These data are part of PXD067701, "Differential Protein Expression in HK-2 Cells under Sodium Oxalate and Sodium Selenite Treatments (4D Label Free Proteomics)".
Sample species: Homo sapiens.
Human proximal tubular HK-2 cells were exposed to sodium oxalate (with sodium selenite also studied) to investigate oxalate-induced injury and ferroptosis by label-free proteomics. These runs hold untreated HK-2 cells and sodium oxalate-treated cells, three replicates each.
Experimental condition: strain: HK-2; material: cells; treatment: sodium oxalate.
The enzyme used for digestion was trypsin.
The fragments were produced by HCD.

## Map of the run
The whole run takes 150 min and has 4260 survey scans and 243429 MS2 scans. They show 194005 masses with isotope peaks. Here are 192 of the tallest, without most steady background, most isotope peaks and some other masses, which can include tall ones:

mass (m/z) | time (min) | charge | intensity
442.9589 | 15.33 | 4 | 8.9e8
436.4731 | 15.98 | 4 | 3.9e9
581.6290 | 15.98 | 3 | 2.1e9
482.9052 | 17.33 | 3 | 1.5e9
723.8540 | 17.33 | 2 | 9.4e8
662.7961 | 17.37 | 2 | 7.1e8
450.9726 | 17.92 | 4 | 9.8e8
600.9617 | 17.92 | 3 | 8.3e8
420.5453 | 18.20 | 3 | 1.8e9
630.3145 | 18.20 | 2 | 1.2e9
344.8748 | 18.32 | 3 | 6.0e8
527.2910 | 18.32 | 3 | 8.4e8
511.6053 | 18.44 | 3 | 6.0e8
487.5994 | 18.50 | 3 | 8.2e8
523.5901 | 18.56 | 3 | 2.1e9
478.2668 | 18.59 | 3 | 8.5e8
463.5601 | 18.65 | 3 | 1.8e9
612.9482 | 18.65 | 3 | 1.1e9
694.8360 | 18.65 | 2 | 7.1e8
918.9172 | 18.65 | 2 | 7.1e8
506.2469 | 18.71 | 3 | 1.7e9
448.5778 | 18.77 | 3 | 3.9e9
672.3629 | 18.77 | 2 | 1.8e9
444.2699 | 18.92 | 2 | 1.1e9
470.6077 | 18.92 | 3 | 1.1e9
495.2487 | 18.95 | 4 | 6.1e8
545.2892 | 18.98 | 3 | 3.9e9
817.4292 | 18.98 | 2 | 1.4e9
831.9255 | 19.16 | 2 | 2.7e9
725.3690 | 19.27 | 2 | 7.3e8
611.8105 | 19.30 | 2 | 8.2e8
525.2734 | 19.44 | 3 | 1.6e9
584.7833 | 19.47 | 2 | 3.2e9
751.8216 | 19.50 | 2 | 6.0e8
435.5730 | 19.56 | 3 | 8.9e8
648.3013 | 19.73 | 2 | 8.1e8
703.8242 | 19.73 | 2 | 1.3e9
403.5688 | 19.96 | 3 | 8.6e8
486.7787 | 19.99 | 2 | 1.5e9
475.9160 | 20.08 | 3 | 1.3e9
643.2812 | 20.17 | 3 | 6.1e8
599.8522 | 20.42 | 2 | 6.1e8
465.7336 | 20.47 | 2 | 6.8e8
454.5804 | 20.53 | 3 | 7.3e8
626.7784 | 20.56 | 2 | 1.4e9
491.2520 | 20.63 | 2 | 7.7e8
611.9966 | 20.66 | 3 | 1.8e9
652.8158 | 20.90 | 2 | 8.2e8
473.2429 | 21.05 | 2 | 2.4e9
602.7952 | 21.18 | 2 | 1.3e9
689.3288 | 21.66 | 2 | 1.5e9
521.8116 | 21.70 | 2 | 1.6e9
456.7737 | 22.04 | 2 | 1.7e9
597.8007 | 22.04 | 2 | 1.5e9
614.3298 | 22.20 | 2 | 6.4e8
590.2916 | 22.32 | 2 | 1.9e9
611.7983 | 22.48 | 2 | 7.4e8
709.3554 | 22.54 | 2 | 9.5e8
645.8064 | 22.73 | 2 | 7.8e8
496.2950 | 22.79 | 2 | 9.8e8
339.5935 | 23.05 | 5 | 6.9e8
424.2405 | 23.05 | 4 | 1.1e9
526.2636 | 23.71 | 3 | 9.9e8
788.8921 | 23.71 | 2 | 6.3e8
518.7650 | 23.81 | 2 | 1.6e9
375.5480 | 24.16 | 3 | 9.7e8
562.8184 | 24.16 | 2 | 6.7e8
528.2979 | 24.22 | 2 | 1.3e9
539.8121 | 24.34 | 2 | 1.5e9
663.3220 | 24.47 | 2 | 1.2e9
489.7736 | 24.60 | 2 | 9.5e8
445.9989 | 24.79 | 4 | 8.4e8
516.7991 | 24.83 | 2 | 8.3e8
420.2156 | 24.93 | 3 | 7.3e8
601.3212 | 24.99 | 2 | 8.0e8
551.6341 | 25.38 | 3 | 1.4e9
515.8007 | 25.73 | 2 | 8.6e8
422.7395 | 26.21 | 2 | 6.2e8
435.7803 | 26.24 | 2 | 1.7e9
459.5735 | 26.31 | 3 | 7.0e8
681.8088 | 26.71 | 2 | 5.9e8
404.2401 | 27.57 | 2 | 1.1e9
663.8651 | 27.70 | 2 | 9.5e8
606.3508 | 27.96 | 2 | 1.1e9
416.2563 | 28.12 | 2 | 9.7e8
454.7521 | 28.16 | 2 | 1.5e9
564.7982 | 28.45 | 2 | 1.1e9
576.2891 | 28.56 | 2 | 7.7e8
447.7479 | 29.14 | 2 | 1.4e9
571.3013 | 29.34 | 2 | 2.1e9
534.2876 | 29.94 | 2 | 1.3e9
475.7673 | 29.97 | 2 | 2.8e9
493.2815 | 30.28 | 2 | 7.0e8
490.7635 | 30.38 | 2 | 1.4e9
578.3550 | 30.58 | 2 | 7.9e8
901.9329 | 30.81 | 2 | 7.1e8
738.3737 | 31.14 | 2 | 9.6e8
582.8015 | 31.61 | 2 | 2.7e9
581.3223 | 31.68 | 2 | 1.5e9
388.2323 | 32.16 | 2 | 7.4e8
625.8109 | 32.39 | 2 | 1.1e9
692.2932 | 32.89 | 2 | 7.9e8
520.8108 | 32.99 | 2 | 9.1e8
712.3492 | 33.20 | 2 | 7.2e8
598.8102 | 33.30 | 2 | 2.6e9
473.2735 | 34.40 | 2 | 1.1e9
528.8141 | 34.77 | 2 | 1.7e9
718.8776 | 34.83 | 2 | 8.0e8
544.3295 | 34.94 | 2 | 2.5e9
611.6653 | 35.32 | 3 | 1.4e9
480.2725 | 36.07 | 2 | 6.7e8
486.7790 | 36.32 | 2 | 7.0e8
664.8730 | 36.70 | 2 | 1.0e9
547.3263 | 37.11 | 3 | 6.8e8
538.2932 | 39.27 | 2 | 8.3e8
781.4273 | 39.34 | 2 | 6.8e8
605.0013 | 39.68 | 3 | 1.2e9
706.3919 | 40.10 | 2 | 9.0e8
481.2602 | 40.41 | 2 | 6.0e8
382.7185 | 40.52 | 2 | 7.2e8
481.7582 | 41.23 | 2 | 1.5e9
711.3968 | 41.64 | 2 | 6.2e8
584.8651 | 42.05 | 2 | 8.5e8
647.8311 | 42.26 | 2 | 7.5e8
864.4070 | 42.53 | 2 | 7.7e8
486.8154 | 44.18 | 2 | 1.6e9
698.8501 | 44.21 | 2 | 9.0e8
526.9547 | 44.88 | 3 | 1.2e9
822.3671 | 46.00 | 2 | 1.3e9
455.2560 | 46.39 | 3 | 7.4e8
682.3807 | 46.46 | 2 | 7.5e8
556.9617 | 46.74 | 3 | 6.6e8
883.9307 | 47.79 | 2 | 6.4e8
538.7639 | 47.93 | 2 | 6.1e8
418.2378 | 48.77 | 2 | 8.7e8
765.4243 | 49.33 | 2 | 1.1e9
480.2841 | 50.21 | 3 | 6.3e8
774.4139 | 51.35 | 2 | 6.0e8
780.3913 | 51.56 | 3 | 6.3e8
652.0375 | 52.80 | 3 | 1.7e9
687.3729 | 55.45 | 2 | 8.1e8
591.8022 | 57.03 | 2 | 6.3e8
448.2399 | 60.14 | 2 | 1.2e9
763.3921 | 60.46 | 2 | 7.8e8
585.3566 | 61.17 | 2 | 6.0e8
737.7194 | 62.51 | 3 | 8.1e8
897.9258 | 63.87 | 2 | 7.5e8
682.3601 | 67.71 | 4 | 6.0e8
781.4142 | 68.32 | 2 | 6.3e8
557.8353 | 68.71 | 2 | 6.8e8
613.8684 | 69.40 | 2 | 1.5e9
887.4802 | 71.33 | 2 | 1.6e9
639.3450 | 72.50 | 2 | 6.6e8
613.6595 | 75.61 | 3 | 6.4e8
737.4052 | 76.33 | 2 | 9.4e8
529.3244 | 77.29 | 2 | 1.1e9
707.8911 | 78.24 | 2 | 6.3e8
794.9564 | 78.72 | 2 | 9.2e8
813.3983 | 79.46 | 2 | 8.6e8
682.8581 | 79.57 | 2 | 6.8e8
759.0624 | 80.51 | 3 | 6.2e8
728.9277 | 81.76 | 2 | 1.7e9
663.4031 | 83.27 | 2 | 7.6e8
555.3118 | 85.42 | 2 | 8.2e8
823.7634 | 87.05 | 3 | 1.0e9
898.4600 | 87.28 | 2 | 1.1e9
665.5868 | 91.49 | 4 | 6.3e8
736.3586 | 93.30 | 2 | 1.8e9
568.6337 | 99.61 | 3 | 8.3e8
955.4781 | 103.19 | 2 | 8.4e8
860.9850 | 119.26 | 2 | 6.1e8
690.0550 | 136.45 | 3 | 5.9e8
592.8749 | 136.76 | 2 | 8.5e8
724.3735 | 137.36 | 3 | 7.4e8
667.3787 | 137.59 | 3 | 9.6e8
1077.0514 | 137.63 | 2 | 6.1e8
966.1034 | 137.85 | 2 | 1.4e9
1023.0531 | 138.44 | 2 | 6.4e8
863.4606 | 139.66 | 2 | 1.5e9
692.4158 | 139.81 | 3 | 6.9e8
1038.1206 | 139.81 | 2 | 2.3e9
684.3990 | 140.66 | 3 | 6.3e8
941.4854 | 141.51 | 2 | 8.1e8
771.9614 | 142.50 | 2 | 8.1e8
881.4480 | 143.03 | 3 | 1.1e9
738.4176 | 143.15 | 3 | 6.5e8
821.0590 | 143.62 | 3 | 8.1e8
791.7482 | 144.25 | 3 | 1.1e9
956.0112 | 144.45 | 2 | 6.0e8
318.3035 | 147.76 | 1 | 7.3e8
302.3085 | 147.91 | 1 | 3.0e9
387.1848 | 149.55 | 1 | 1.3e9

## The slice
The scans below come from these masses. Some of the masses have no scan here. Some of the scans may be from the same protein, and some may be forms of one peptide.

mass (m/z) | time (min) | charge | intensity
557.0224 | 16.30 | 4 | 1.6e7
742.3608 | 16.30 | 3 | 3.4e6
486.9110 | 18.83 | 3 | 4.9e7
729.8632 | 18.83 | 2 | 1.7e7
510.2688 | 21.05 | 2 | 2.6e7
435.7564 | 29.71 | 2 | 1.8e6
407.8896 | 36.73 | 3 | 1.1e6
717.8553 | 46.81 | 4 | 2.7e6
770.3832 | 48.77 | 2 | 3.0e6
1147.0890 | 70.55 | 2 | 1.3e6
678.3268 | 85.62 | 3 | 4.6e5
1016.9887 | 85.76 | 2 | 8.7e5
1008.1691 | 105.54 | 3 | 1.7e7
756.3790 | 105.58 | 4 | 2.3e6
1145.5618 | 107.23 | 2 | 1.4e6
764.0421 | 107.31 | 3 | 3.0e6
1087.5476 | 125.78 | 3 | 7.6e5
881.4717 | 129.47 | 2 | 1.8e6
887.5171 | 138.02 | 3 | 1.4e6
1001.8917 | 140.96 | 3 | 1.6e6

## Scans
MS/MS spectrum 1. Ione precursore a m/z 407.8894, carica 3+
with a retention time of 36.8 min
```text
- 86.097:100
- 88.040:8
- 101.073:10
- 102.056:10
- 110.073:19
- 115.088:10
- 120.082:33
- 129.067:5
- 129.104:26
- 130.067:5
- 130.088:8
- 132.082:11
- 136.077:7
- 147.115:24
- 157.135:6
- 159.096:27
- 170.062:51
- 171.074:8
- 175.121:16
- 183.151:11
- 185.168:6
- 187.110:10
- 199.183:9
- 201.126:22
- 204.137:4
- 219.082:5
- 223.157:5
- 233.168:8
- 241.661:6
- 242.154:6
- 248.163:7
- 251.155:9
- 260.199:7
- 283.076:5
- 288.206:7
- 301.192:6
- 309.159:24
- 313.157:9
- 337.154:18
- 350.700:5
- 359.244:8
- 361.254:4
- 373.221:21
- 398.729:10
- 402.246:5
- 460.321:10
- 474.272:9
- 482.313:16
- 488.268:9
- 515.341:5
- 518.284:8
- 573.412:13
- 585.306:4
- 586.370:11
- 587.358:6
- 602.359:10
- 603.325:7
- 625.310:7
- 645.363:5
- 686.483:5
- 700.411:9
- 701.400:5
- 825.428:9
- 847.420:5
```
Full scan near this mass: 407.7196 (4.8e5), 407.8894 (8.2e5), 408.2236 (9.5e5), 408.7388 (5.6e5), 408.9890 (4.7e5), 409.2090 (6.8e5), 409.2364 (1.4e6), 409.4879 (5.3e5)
Assignments: 175.121 y1 +R; 373.221 y3 +PT; 187.110 y3^2; 625.310 y5 +HD; 313.157 y5^2; 825.428 y7 +SI; 518.284 y9^2 +PL; 86.097 imm(L/I); 88.040 imm(D); 110.073 imm(H)
Matches:
#1 WPLSIHDPTR (prob. 55%)

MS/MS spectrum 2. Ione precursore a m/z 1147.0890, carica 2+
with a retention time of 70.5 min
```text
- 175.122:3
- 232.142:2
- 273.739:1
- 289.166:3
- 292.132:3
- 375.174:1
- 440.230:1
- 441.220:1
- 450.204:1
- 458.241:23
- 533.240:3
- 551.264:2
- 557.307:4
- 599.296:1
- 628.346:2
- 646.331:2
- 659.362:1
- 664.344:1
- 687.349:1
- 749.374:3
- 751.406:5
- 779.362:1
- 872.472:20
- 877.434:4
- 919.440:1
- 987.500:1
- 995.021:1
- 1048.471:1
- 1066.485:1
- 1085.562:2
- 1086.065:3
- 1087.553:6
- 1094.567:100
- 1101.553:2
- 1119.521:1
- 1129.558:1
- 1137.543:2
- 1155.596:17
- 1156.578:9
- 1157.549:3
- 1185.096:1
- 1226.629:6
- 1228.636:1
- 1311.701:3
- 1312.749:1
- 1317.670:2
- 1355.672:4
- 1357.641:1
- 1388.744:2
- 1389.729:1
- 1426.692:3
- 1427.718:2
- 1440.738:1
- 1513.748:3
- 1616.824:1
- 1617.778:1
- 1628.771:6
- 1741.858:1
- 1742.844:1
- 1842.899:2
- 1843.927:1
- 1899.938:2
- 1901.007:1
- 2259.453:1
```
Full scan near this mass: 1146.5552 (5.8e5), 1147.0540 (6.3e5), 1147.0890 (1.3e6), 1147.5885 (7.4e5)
Assignments: none made
Matches: none found

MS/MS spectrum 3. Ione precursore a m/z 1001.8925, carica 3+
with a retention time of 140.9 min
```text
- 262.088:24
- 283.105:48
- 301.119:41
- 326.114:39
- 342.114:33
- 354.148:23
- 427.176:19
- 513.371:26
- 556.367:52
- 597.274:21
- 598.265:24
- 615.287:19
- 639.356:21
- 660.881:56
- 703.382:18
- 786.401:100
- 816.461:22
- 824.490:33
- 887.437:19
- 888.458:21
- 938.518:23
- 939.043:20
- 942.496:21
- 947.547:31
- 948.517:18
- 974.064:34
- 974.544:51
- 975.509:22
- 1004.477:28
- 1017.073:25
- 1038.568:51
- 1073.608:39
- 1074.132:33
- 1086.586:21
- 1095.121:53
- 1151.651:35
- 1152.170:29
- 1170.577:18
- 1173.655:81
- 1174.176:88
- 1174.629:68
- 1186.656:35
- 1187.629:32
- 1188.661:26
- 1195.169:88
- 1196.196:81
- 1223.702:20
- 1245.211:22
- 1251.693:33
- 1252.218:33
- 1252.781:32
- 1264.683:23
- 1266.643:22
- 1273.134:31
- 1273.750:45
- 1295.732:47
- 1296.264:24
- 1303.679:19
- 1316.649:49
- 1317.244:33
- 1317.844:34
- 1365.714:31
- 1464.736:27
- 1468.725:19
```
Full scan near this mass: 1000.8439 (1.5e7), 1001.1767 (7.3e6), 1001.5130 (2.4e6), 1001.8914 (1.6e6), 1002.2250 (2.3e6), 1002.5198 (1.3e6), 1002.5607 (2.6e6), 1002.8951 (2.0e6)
Assignments: 556.367 y4; 1223.702 y10; 660.881 y11^2 +P; 824.490 y14^2 +TIL; 938.518 y16^2 +LD; 974.064 y17^2 +A; 1038.568 y18^2 +E; 1095.121 y19^2 +L; 1151.651 y20^2 +L; 1195.169 y21^2 +S; 301.119 b3 +EGN; 615.287 b7; 1086.586 y19-17^2; 1186.656 y21-17^2; 1264.683 y23-17^2; 283.105 b3-18; 354.148 b4-18; 597.274 b7-18
Matches:
#1 EGNASGVSLLEALDTILPPTRPTDK(carb)PLR (prob. 40%)

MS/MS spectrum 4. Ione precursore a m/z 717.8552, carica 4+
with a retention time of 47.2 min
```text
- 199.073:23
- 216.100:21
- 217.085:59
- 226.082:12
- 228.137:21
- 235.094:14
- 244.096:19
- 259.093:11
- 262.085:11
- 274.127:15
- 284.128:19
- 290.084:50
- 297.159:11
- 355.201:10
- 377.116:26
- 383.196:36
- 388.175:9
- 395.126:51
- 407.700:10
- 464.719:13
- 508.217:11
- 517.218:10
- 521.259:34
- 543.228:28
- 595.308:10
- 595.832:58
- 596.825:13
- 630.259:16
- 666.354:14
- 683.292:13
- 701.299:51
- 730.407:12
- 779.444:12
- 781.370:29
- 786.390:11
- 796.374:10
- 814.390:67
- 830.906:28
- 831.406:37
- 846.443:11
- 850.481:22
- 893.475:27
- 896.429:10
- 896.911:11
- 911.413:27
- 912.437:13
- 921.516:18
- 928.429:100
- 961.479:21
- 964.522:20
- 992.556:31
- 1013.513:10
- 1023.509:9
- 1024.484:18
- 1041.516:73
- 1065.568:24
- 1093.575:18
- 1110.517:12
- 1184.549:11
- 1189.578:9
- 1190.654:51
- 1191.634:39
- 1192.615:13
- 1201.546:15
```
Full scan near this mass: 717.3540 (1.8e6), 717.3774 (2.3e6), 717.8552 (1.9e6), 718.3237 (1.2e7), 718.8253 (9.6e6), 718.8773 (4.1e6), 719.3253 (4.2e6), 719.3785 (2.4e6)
Assignments: none made
Matches: no confident match

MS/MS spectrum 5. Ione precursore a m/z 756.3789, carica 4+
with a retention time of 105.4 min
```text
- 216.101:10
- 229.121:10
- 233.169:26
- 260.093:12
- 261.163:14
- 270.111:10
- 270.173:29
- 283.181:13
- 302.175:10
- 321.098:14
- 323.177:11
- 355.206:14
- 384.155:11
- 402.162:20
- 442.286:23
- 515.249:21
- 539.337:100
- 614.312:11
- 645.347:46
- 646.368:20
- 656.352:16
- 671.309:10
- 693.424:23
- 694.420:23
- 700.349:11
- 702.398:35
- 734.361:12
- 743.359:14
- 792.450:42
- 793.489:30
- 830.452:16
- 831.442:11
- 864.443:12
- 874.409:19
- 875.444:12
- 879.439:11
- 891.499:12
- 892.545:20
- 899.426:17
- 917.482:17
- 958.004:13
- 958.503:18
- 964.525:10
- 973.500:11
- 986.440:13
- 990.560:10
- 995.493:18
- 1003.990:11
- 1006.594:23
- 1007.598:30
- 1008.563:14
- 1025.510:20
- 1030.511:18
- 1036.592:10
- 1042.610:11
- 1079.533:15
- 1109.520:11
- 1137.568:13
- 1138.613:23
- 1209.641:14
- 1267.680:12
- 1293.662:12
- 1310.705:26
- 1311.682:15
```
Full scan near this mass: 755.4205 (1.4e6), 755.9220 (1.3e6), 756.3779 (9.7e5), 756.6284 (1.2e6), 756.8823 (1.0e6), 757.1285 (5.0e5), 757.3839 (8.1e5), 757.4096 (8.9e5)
Assignments: 442.286 y4; 539.337 y5 +P; 270.173 y5^2; 702.398 y6 +Y; 830.452 y7 +Q; 917.482 y8 +S; 1025.510 y18^2; 260.093 b3 +SGD; 402.162 b5 +AA; 515.249 b6 +I; 614.312 b7 +V; 743.359 b8 +E; 874.409 b9 +M; 384.155 b5-18; 1109.520 b12-18; 671.309 int. PGKPMC(cam)
Matches:
#1 SGDAAIVEMVPGKPMC(cam)VESFSQYPPLGR (prob. 90%)

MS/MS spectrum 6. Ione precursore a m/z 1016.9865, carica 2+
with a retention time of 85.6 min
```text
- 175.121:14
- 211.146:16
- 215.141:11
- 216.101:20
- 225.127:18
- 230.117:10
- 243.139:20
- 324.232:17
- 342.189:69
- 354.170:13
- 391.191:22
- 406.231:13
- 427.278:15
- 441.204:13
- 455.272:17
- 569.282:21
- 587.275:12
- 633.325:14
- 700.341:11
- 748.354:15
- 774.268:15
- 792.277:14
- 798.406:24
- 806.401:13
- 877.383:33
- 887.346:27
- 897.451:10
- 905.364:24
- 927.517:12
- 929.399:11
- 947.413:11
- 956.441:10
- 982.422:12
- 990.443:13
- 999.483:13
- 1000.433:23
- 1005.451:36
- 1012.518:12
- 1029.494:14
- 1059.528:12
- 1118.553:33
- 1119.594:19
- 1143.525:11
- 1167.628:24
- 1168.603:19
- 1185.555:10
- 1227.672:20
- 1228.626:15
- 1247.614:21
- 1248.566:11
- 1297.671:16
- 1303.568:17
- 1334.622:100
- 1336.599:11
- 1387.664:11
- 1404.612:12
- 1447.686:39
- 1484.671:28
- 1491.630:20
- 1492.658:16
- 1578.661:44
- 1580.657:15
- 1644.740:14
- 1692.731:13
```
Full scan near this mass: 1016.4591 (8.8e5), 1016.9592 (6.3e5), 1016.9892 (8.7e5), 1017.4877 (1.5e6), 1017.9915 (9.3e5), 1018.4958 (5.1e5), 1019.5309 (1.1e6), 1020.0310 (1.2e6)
Assignments: 406.231 y4; 798.406 y8; 897.451 y9 +V; 1143.525 y11 +DM; 1303.568 y12 +C(cam); 1404.612 y13 +T; 1491.630 y14 +S; 1578.661 y15 +S; 342.189 b3 +MPL; 455.272 b4 +I; 1005.451 b9; 427.278 a4
Matches:
#1 MPLISSTC(cam)DMVSAAYASTK (prob. 99%)

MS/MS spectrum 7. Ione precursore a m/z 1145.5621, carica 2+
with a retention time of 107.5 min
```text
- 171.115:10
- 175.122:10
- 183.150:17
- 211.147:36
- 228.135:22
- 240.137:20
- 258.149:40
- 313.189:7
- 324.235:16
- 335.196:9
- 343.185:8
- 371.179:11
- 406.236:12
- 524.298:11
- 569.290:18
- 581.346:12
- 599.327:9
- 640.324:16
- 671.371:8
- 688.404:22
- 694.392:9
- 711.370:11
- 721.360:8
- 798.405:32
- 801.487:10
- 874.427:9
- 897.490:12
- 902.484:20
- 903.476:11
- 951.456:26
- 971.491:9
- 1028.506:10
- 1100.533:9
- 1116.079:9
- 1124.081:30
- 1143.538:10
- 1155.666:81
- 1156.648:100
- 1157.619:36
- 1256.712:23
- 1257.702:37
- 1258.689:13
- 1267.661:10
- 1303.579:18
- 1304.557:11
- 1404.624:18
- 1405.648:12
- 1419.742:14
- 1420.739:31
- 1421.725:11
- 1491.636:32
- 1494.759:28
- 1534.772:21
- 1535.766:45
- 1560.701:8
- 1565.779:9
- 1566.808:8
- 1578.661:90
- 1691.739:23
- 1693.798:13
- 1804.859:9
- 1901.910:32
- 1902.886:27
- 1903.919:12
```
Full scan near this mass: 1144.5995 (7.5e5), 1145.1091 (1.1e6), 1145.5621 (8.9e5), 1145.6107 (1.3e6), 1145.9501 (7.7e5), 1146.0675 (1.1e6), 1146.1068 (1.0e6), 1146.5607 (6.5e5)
Compared with scan 6, this peptide measures about 257.15 Da heavier. Recurring here: scan 6's y4, y8, y11, y12, y13, y14 and y15. Moved by the same mass: scan 6's b3 to 599.327 (b6 here).
Assignments: 335.196 y3 +STK; 406.236 y4 +A; 569.290 y5 +Y; 640.324 y6 +A; 711.370 y7 +A; 798.405 y8 +S; 897.490 y9 +V; 1028.506 y10 +M; 1143.538 y11 +D; 1303.579 y12 +C(cam); 1404.624 y13 +T; 1491.636 y14 +S; 1578.661 y15 +S; 1691.739 y16 +I; 1804.859 y17 +L; 1901.910 y18 +P; 951.456 y18^2; 171.115 b2 +VA; 258.149 b3 +S; 599.327 b6 +MPL; 1560.701 y15-18; 240.137 b3-18; 371.179 b4-18; 694.392 b7-18
Matches:
#1 VASMPLISSTC(cam)DMVSAAYASTK (prob. 99%)

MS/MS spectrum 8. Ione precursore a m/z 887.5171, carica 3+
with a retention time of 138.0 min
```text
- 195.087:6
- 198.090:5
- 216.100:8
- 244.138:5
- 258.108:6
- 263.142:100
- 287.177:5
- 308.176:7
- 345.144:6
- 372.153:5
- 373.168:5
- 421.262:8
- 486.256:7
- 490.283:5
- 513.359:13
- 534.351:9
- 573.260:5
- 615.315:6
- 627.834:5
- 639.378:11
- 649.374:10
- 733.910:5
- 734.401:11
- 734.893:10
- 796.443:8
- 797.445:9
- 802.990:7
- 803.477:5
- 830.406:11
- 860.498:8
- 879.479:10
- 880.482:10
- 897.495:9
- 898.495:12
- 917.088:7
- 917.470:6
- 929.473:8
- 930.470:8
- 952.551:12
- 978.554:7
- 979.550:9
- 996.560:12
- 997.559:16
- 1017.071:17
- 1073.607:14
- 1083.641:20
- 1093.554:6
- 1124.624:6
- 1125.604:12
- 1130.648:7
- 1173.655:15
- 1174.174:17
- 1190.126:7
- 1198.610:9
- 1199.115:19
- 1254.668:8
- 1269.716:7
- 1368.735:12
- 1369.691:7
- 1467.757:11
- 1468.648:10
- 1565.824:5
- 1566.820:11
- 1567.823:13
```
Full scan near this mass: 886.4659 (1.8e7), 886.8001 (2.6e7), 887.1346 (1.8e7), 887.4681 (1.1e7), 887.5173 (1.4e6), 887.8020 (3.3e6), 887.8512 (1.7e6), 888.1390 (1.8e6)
Assignments: 513.359 y4; 1083.641 y9; 639.378 y11^2 +PP; 802.990 y14^2 +TIL; 860.498 y15^2 +D; 952.551 y17^2 +AL; 1073.607 y19^2 +LE; 1173.655 y21^2 +SL; 216.100 b3 +ASG; 1017.071 b20^2; 198.090 b3-18
Matches:
#1 ASGVSLLEALDTILPPTRPTDKPLR (prob. 90%)

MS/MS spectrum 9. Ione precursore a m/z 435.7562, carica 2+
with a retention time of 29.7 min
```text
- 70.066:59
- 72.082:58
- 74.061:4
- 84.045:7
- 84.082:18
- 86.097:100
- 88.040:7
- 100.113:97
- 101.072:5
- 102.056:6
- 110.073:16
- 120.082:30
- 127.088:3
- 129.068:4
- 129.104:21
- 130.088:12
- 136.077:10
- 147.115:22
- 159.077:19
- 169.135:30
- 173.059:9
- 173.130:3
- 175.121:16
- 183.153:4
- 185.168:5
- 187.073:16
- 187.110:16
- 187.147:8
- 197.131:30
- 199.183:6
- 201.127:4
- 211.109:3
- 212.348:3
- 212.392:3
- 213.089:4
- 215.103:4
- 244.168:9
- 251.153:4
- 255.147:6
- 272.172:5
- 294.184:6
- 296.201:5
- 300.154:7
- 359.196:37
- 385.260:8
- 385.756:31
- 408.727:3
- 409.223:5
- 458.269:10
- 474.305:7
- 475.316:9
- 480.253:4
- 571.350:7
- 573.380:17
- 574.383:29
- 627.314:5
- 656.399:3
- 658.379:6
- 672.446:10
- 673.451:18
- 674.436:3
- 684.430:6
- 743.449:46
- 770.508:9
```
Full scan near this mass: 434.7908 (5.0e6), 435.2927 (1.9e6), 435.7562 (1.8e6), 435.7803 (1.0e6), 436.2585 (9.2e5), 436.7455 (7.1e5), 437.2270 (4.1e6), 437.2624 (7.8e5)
Assignments: 147.115 y1 +K; 359.196 y3 +PD; 458.269 y4 +V; 571.350 y5 +L; 684.430 y6 +L; 187.073 b2 +DA; 300.154 b3 +L; 129.104 y1-18; 130.088 y1-17; 88.040 a1; 159.077 a2; 70.066 imm(P); 72.082 imm(V); 84.082 imm(K-17); 86.097 imm(L/I)
Matches:
#1 DALLVPDK (prob. 75%)

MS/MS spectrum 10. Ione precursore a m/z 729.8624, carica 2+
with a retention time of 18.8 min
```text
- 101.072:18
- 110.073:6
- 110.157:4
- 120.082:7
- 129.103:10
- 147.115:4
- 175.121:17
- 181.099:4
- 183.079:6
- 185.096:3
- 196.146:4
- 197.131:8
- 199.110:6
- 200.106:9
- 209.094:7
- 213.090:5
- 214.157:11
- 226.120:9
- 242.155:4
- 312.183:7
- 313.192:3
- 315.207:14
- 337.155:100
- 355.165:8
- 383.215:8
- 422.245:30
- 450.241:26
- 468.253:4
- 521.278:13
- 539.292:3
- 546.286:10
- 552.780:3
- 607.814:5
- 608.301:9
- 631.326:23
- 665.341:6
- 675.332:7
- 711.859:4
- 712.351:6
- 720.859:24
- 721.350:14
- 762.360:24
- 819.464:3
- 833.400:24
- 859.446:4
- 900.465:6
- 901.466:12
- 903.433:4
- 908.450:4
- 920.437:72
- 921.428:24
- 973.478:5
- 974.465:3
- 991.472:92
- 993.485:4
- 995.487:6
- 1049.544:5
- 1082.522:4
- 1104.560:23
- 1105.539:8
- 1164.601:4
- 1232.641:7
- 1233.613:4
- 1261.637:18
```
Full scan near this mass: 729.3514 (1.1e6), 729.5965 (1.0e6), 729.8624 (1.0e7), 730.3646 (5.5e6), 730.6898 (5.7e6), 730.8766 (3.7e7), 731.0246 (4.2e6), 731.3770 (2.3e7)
Assignments: 175.121 y1 +R; 312.183 y2 +H; 383.215 y3 +A; 546.286 y4 +Y; 675.332 y5 +E; 762.360 y6 +S; 833.400 y7 +A; 920.437 y8 +S; 991.472 y9 +A; 1104.560 y10 +I; 552.780 y10^2; 665.341 y12^2 +PQ; 355.165 b3 +EPQ; 468.253 b4 +I; 539.292 b5 +A; 607.814 y11-18^2; 209.094 b2-18; 337.155 b3-18; 450.241 b4-18; 521.278 b5-18; 199.110 a2; 720.859 prec-18^2; 721.350 prec-17^2; 214.157 int. QI-28; 226.120 int. PQ; 242.155 int. QI; 313.192 int. QIA; 101.072 imm(Q); 110.073 imm(H)
Matches:
#1 EPQIASASEYAHR (prob. 99%)

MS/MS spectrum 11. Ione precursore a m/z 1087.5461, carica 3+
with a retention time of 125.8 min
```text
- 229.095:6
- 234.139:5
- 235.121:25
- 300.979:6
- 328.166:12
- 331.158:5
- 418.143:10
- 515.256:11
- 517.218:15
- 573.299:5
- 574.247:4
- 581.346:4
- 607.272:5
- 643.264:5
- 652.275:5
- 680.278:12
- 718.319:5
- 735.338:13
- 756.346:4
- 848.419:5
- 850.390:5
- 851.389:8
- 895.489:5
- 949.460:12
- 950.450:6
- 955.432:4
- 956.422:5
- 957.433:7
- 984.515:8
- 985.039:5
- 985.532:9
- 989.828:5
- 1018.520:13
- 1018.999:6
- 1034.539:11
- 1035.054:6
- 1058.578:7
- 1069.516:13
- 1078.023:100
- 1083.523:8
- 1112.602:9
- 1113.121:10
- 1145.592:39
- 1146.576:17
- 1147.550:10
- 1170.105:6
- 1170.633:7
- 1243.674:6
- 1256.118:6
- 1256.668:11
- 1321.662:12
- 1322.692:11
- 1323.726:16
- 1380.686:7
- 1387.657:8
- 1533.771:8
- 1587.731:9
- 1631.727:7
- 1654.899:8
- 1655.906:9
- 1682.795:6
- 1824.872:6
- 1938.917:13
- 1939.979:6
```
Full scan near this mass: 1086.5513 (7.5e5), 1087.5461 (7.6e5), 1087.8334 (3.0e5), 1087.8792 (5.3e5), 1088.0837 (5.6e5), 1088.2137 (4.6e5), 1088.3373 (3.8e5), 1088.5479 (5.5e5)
Assignments: 607.272 y4; 735.338 y5 +Q; 848.419 y6 +I; 949.460 y7 +T; 1145.592 y9 +PV; 573.299 y9^2; 418.143 b3 +C(cam)QE; 517.218 b4 +V; 680.278 b5 +Y
Matches:
#1 C(cam)QEVYPELQITNVVEANQPVTIQNWC(cam)K (prob. 90%)

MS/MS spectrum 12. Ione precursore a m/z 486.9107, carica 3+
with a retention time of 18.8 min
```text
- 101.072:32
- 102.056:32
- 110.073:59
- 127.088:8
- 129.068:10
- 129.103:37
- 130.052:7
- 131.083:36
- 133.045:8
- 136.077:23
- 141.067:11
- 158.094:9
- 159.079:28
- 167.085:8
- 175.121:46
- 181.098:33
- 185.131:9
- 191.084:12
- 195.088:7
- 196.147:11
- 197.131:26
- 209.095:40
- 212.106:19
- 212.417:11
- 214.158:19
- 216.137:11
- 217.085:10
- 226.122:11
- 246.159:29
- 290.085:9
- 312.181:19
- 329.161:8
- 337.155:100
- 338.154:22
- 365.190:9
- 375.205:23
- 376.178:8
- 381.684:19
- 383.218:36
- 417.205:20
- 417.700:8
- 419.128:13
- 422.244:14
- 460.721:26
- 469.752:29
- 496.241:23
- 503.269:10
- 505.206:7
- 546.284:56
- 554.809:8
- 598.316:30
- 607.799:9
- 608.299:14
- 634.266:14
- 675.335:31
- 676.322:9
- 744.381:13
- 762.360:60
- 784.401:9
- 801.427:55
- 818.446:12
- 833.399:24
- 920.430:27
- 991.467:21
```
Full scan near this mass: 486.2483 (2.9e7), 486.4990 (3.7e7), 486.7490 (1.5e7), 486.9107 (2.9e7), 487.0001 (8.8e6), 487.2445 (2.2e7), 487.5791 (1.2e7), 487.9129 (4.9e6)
Same neutral mass as scan 10, at another charge and at about the same time. The peaks in common include scan 10's y2, y3, y4, y5, y6, y7, y8 and y9.
Assignments: 175.121 y1 +R; 312.181 y2 +H; 383.218 y3 +A; 546.284 y4 +Y; 675.335 y5 +E; 762.360 y6 +S; 381.684 y6^2; 833.399 y7 +A; 417.205 y7^2; 920.430 y8 +S; 460.721 y8^2; 991.467 y9 +A; 496.241 y9^2; 784.401 b8; 158.094 y1-17; 329.161 y5-18^2; 607.799 y11-18^2; 209.095 b2-18; 337.155 b3-18; 102.056 a1; 131.083 int. AS-28; 141.067 int. AS-18; 159.079 int. AS; 185.131 int. IA; 217.085 int. SE; 226.122 int. PQ; 101.072 imm(Q); 110.073 imm(H); 136.077 imm(Y)
Matches:
#1 EPQIASASEYAHR (prob. 99%)

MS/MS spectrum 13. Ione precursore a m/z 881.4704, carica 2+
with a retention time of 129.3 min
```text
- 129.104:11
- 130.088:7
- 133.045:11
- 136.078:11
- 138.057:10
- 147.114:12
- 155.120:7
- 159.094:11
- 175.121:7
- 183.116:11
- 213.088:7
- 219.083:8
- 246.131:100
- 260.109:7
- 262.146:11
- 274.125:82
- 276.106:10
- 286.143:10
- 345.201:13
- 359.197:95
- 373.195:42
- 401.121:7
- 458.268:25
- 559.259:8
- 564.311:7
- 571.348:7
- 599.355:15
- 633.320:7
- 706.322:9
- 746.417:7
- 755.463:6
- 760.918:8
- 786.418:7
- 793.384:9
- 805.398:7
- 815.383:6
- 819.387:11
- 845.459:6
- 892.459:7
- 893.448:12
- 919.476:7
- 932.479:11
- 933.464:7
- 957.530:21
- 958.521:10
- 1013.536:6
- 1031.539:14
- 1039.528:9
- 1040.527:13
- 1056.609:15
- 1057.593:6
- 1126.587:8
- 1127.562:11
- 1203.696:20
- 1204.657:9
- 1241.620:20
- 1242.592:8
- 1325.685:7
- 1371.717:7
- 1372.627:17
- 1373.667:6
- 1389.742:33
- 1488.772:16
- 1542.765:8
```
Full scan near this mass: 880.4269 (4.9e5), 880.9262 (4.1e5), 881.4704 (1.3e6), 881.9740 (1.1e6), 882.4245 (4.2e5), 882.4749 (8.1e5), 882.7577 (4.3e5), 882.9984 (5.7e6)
Assignments: 147.114 y1 +K; 262.146 y2 +D; 359.197 y3 +P; 458.268 y4 +V; 571.348 y5 +L; 755.463 y7 +AL; 957.530 y9 +SD; 1056.609 y10 +V; 1389.742 y13 +GEF; 274.125 b2 +C(cam)L; 373.195 b3 +V; 559.259 b5 +GE; 706.322 b6 +F; 805.398 b7 +V; 129.104 y1-18; 130.088 y1-17; 1371.717 y13-18; 133.045 a1; 246.131 a2; 345.201 a3; 213.088 int. PD; 286.143 int. VGE
Matches:
#1 C(cam)LVGEFVSDALLVPDK (prob. 99%)

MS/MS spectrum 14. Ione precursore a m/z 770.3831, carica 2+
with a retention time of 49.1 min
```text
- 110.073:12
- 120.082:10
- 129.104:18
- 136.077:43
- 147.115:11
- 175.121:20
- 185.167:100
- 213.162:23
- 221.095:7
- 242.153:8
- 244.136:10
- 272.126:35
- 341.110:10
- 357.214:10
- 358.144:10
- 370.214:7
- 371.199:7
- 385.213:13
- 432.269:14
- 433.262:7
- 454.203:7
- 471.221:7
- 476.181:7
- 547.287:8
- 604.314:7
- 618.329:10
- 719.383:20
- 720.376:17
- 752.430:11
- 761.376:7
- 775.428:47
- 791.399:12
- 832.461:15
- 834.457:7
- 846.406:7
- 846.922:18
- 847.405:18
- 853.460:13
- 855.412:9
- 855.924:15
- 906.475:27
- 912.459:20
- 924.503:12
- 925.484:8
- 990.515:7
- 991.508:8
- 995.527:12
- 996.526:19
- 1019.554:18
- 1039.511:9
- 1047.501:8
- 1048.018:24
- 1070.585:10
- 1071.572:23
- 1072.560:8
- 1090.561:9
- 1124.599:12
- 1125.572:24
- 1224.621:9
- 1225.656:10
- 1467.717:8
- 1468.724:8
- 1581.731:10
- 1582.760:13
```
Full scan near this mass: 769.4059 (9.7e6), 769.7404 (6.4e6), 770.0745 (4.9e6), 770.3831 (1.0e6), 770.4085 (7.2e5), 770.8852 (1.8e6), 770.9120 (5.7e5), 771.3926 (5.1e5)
Assignments: 147.115 y1 +K; 775.428 y7; 906.475 y8 +M; 1019.554 y9 +L; 221.095 b2 +YG; 129.104 y1-18; 761.376 prec-18^2; 136.077 imm(Y)
Matches:
#1 YGNDALMPSLTETK (prob. 90%)

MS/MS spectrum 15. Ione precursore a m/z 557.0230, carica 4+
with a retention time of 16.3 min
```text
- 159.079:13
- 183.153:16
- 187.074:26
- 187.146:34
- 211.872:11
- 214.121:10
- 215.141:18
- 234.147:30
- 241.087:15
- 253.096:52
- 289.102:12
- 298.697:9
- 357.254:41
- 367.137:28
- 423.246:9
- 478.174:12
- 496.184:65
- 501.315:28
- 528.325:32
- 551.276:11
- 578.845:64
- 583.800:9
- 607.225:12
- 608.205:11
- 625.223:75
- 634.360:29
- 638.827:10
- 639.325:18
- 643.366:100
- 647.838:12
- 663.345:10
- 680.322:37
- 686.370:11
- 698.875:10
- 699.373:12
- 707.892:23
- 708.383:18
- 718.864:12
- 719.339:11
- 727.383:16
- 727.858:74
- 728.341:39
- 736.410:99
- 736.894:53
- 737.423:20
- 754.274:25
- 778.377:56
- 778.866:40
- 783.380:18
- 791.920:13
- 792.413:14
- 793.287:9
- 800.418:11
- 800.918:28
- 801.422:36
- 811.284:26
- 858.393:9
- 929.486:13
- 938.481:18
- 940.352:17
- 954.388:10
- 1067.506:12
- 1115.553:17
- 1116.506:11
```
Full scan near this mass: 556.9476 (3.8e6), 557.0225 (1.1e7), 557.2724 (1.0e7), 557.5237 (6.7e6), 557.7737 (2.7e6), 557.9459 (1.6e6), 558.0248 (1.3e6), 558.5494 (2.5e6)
Assignments: 357.254 y3 +PIK; 528.325 y9^2; 578.845 y10^2 +T; 643.366 y11^2 +E; 707.892 y12^2 +E; 736.410 y13^2 +G; 800.918 y14^2 +E; 253.096 b2 +DH; 367.137 b3 +N; 496.184 b4 +E; 625.223 b5 +E; 754.274 b6 +E; 811.284 b7 +G; 940.352 b8 +E; 298.697 y5-18^2; 634.360 y11-18^2; 698.875 y12-18^2; 699.373 y12-17^2; 727.383 y13-18^2; 791.920 y14-18^2; 792.413 y14-17^2; 478.174 b4-18; 607.225 b5-18; 608.205 b5-17; 793.287 b7-18; 159.079 int. TG; 187.074 int. EG; 801.422 y14^2+i
Matches:
#1 DHNEEEGEETGLRDEKPIK (prob. 99%)

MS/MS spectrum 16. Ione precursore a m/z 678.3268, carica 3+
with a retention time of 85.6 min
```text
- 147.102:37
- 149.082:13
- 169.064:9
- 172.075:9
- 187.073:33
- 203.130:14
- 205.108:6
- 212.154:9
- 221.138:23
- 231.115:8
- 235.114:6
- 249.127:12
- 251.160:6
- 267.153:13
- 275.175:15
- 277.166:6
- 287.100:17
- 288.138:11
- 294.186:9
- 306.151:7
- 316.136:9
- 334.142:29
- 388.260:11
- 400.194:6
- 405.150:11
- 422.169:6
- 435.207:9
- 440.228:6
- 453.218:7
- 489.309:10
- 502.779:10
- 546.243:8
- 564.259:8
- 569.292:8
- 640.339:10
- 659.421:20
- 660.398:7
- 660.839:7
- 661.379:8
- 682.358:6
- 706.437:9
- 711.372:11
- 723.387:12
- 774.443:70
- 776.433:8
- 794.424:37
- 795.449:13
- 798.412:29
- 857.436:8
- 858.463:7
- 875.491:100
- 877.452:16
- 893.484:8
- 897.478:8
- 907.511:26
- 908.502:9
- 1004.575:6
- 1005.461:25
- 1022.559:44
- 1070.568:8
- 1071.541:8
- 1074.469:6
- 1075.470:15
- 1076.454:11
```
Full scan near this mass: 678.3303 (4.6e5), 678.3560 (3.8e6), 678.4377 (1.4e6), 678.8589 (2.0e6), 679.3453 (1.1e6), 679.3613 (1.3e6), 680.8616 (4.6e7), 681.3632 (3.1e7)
Against scan 7, this peptide measures about 257.15 Da lighter. Shared peaks include that scan's y5, y6, y7, y8 and y9.
Assignments: 569.292 y5; 640.339 y6 +A; 711.372 y7 +A; 798.412 y8 +S; 897.478 y9 +V; 1005.461 b9; 440.228 y9-18^2
Matches:
#1 MPLISSTC(cam)DMVSAAYASTK (prob. 80%)

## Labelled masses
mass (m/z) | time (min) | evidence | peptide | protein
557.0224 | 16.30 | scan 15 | DHNEEEGEETGLRDEKPIK | LRRFIP1
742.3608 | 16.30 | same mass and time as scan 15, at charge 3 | DHNEEEGEETGLRDEKPIK | LRRFIP1
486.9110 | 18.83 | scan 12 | EPQIASASEYAHR | PLIN3
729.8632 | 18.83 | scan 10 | EPQIASASEYAHR | PLIN3
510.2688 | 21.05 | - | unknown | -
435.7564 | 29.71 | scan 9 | DALLVPDK (uncertain) | APP, if the peptide is right
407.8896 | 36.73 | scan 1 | WPLSIHDPTR (uncertain) | TPRG1L, if the peptide is right
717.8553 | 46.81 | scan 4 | unknown | -
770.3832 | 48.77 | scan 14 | YGNDALMPSLTETK | APP
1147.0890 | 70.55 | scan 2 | unknown | -
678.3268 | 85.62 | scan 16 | MPLISSTC(cam)DMVSAAYASTK (uncertain) | PLIN3, if the peptide is right
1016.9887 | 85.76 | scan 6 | MPLISSTC(cam)DMVSAAYASTK | PLIN3
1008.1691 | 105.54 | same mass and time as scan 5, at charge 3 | SGDAAIVEMVPGKPMC(cam)VESFSQYPPLGR | EEF1A2
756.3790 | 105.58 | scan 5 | SGDAAIVEMVPGKPMC(cam)VESFSQYPPLGR | EEF1A2
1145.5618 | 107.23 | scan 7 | VASMPLISSTC(cam)DMVSAAYASTK | PLIN3
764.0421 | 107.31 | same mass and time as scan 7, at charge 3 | VASMPLISSTC(cam)DMVSAAYASTK | PLIN3
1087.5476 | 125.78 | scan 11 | C(cam)QEVYPELQITNVVEANQPVTIQNWC(cam)K | APP
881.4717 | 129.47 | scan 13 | C(cam)LVGEFVSDALLVPDK | APP
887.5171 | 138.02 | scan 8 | ASGVSLLEALDTILPPTRPTDKPLR | EEF1A2
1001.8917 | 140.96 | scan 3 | EGNASGVSLLEALDTILPPTRPTDK(carb)PLR (only a guess) | EEF1A2, if the peptide is right

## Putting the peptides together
- Scans 5 and 8: 2 peptides of Elongation factor 1-alpha 2 (EEF1A2, Q05639). These scans cover residues 223-247 and 396-423 of its 463 residues. Scan 3 may belong here too.
- Scans 6, 7, 10 and 12: 3 peptides of Perilipin-3 (PLIN3, O60664). These scans cover residues 29-50 and 86-98 of its 434 residues. Scan 16 may belong here too.
- Scans 11, 13 and 14: 3 peptides of Amyloid-beta precursor protein (APP, P05067). These scans cover residues 73-99, 117-132 and 588-601 of its 770 residues. Scan 9 may belong here too.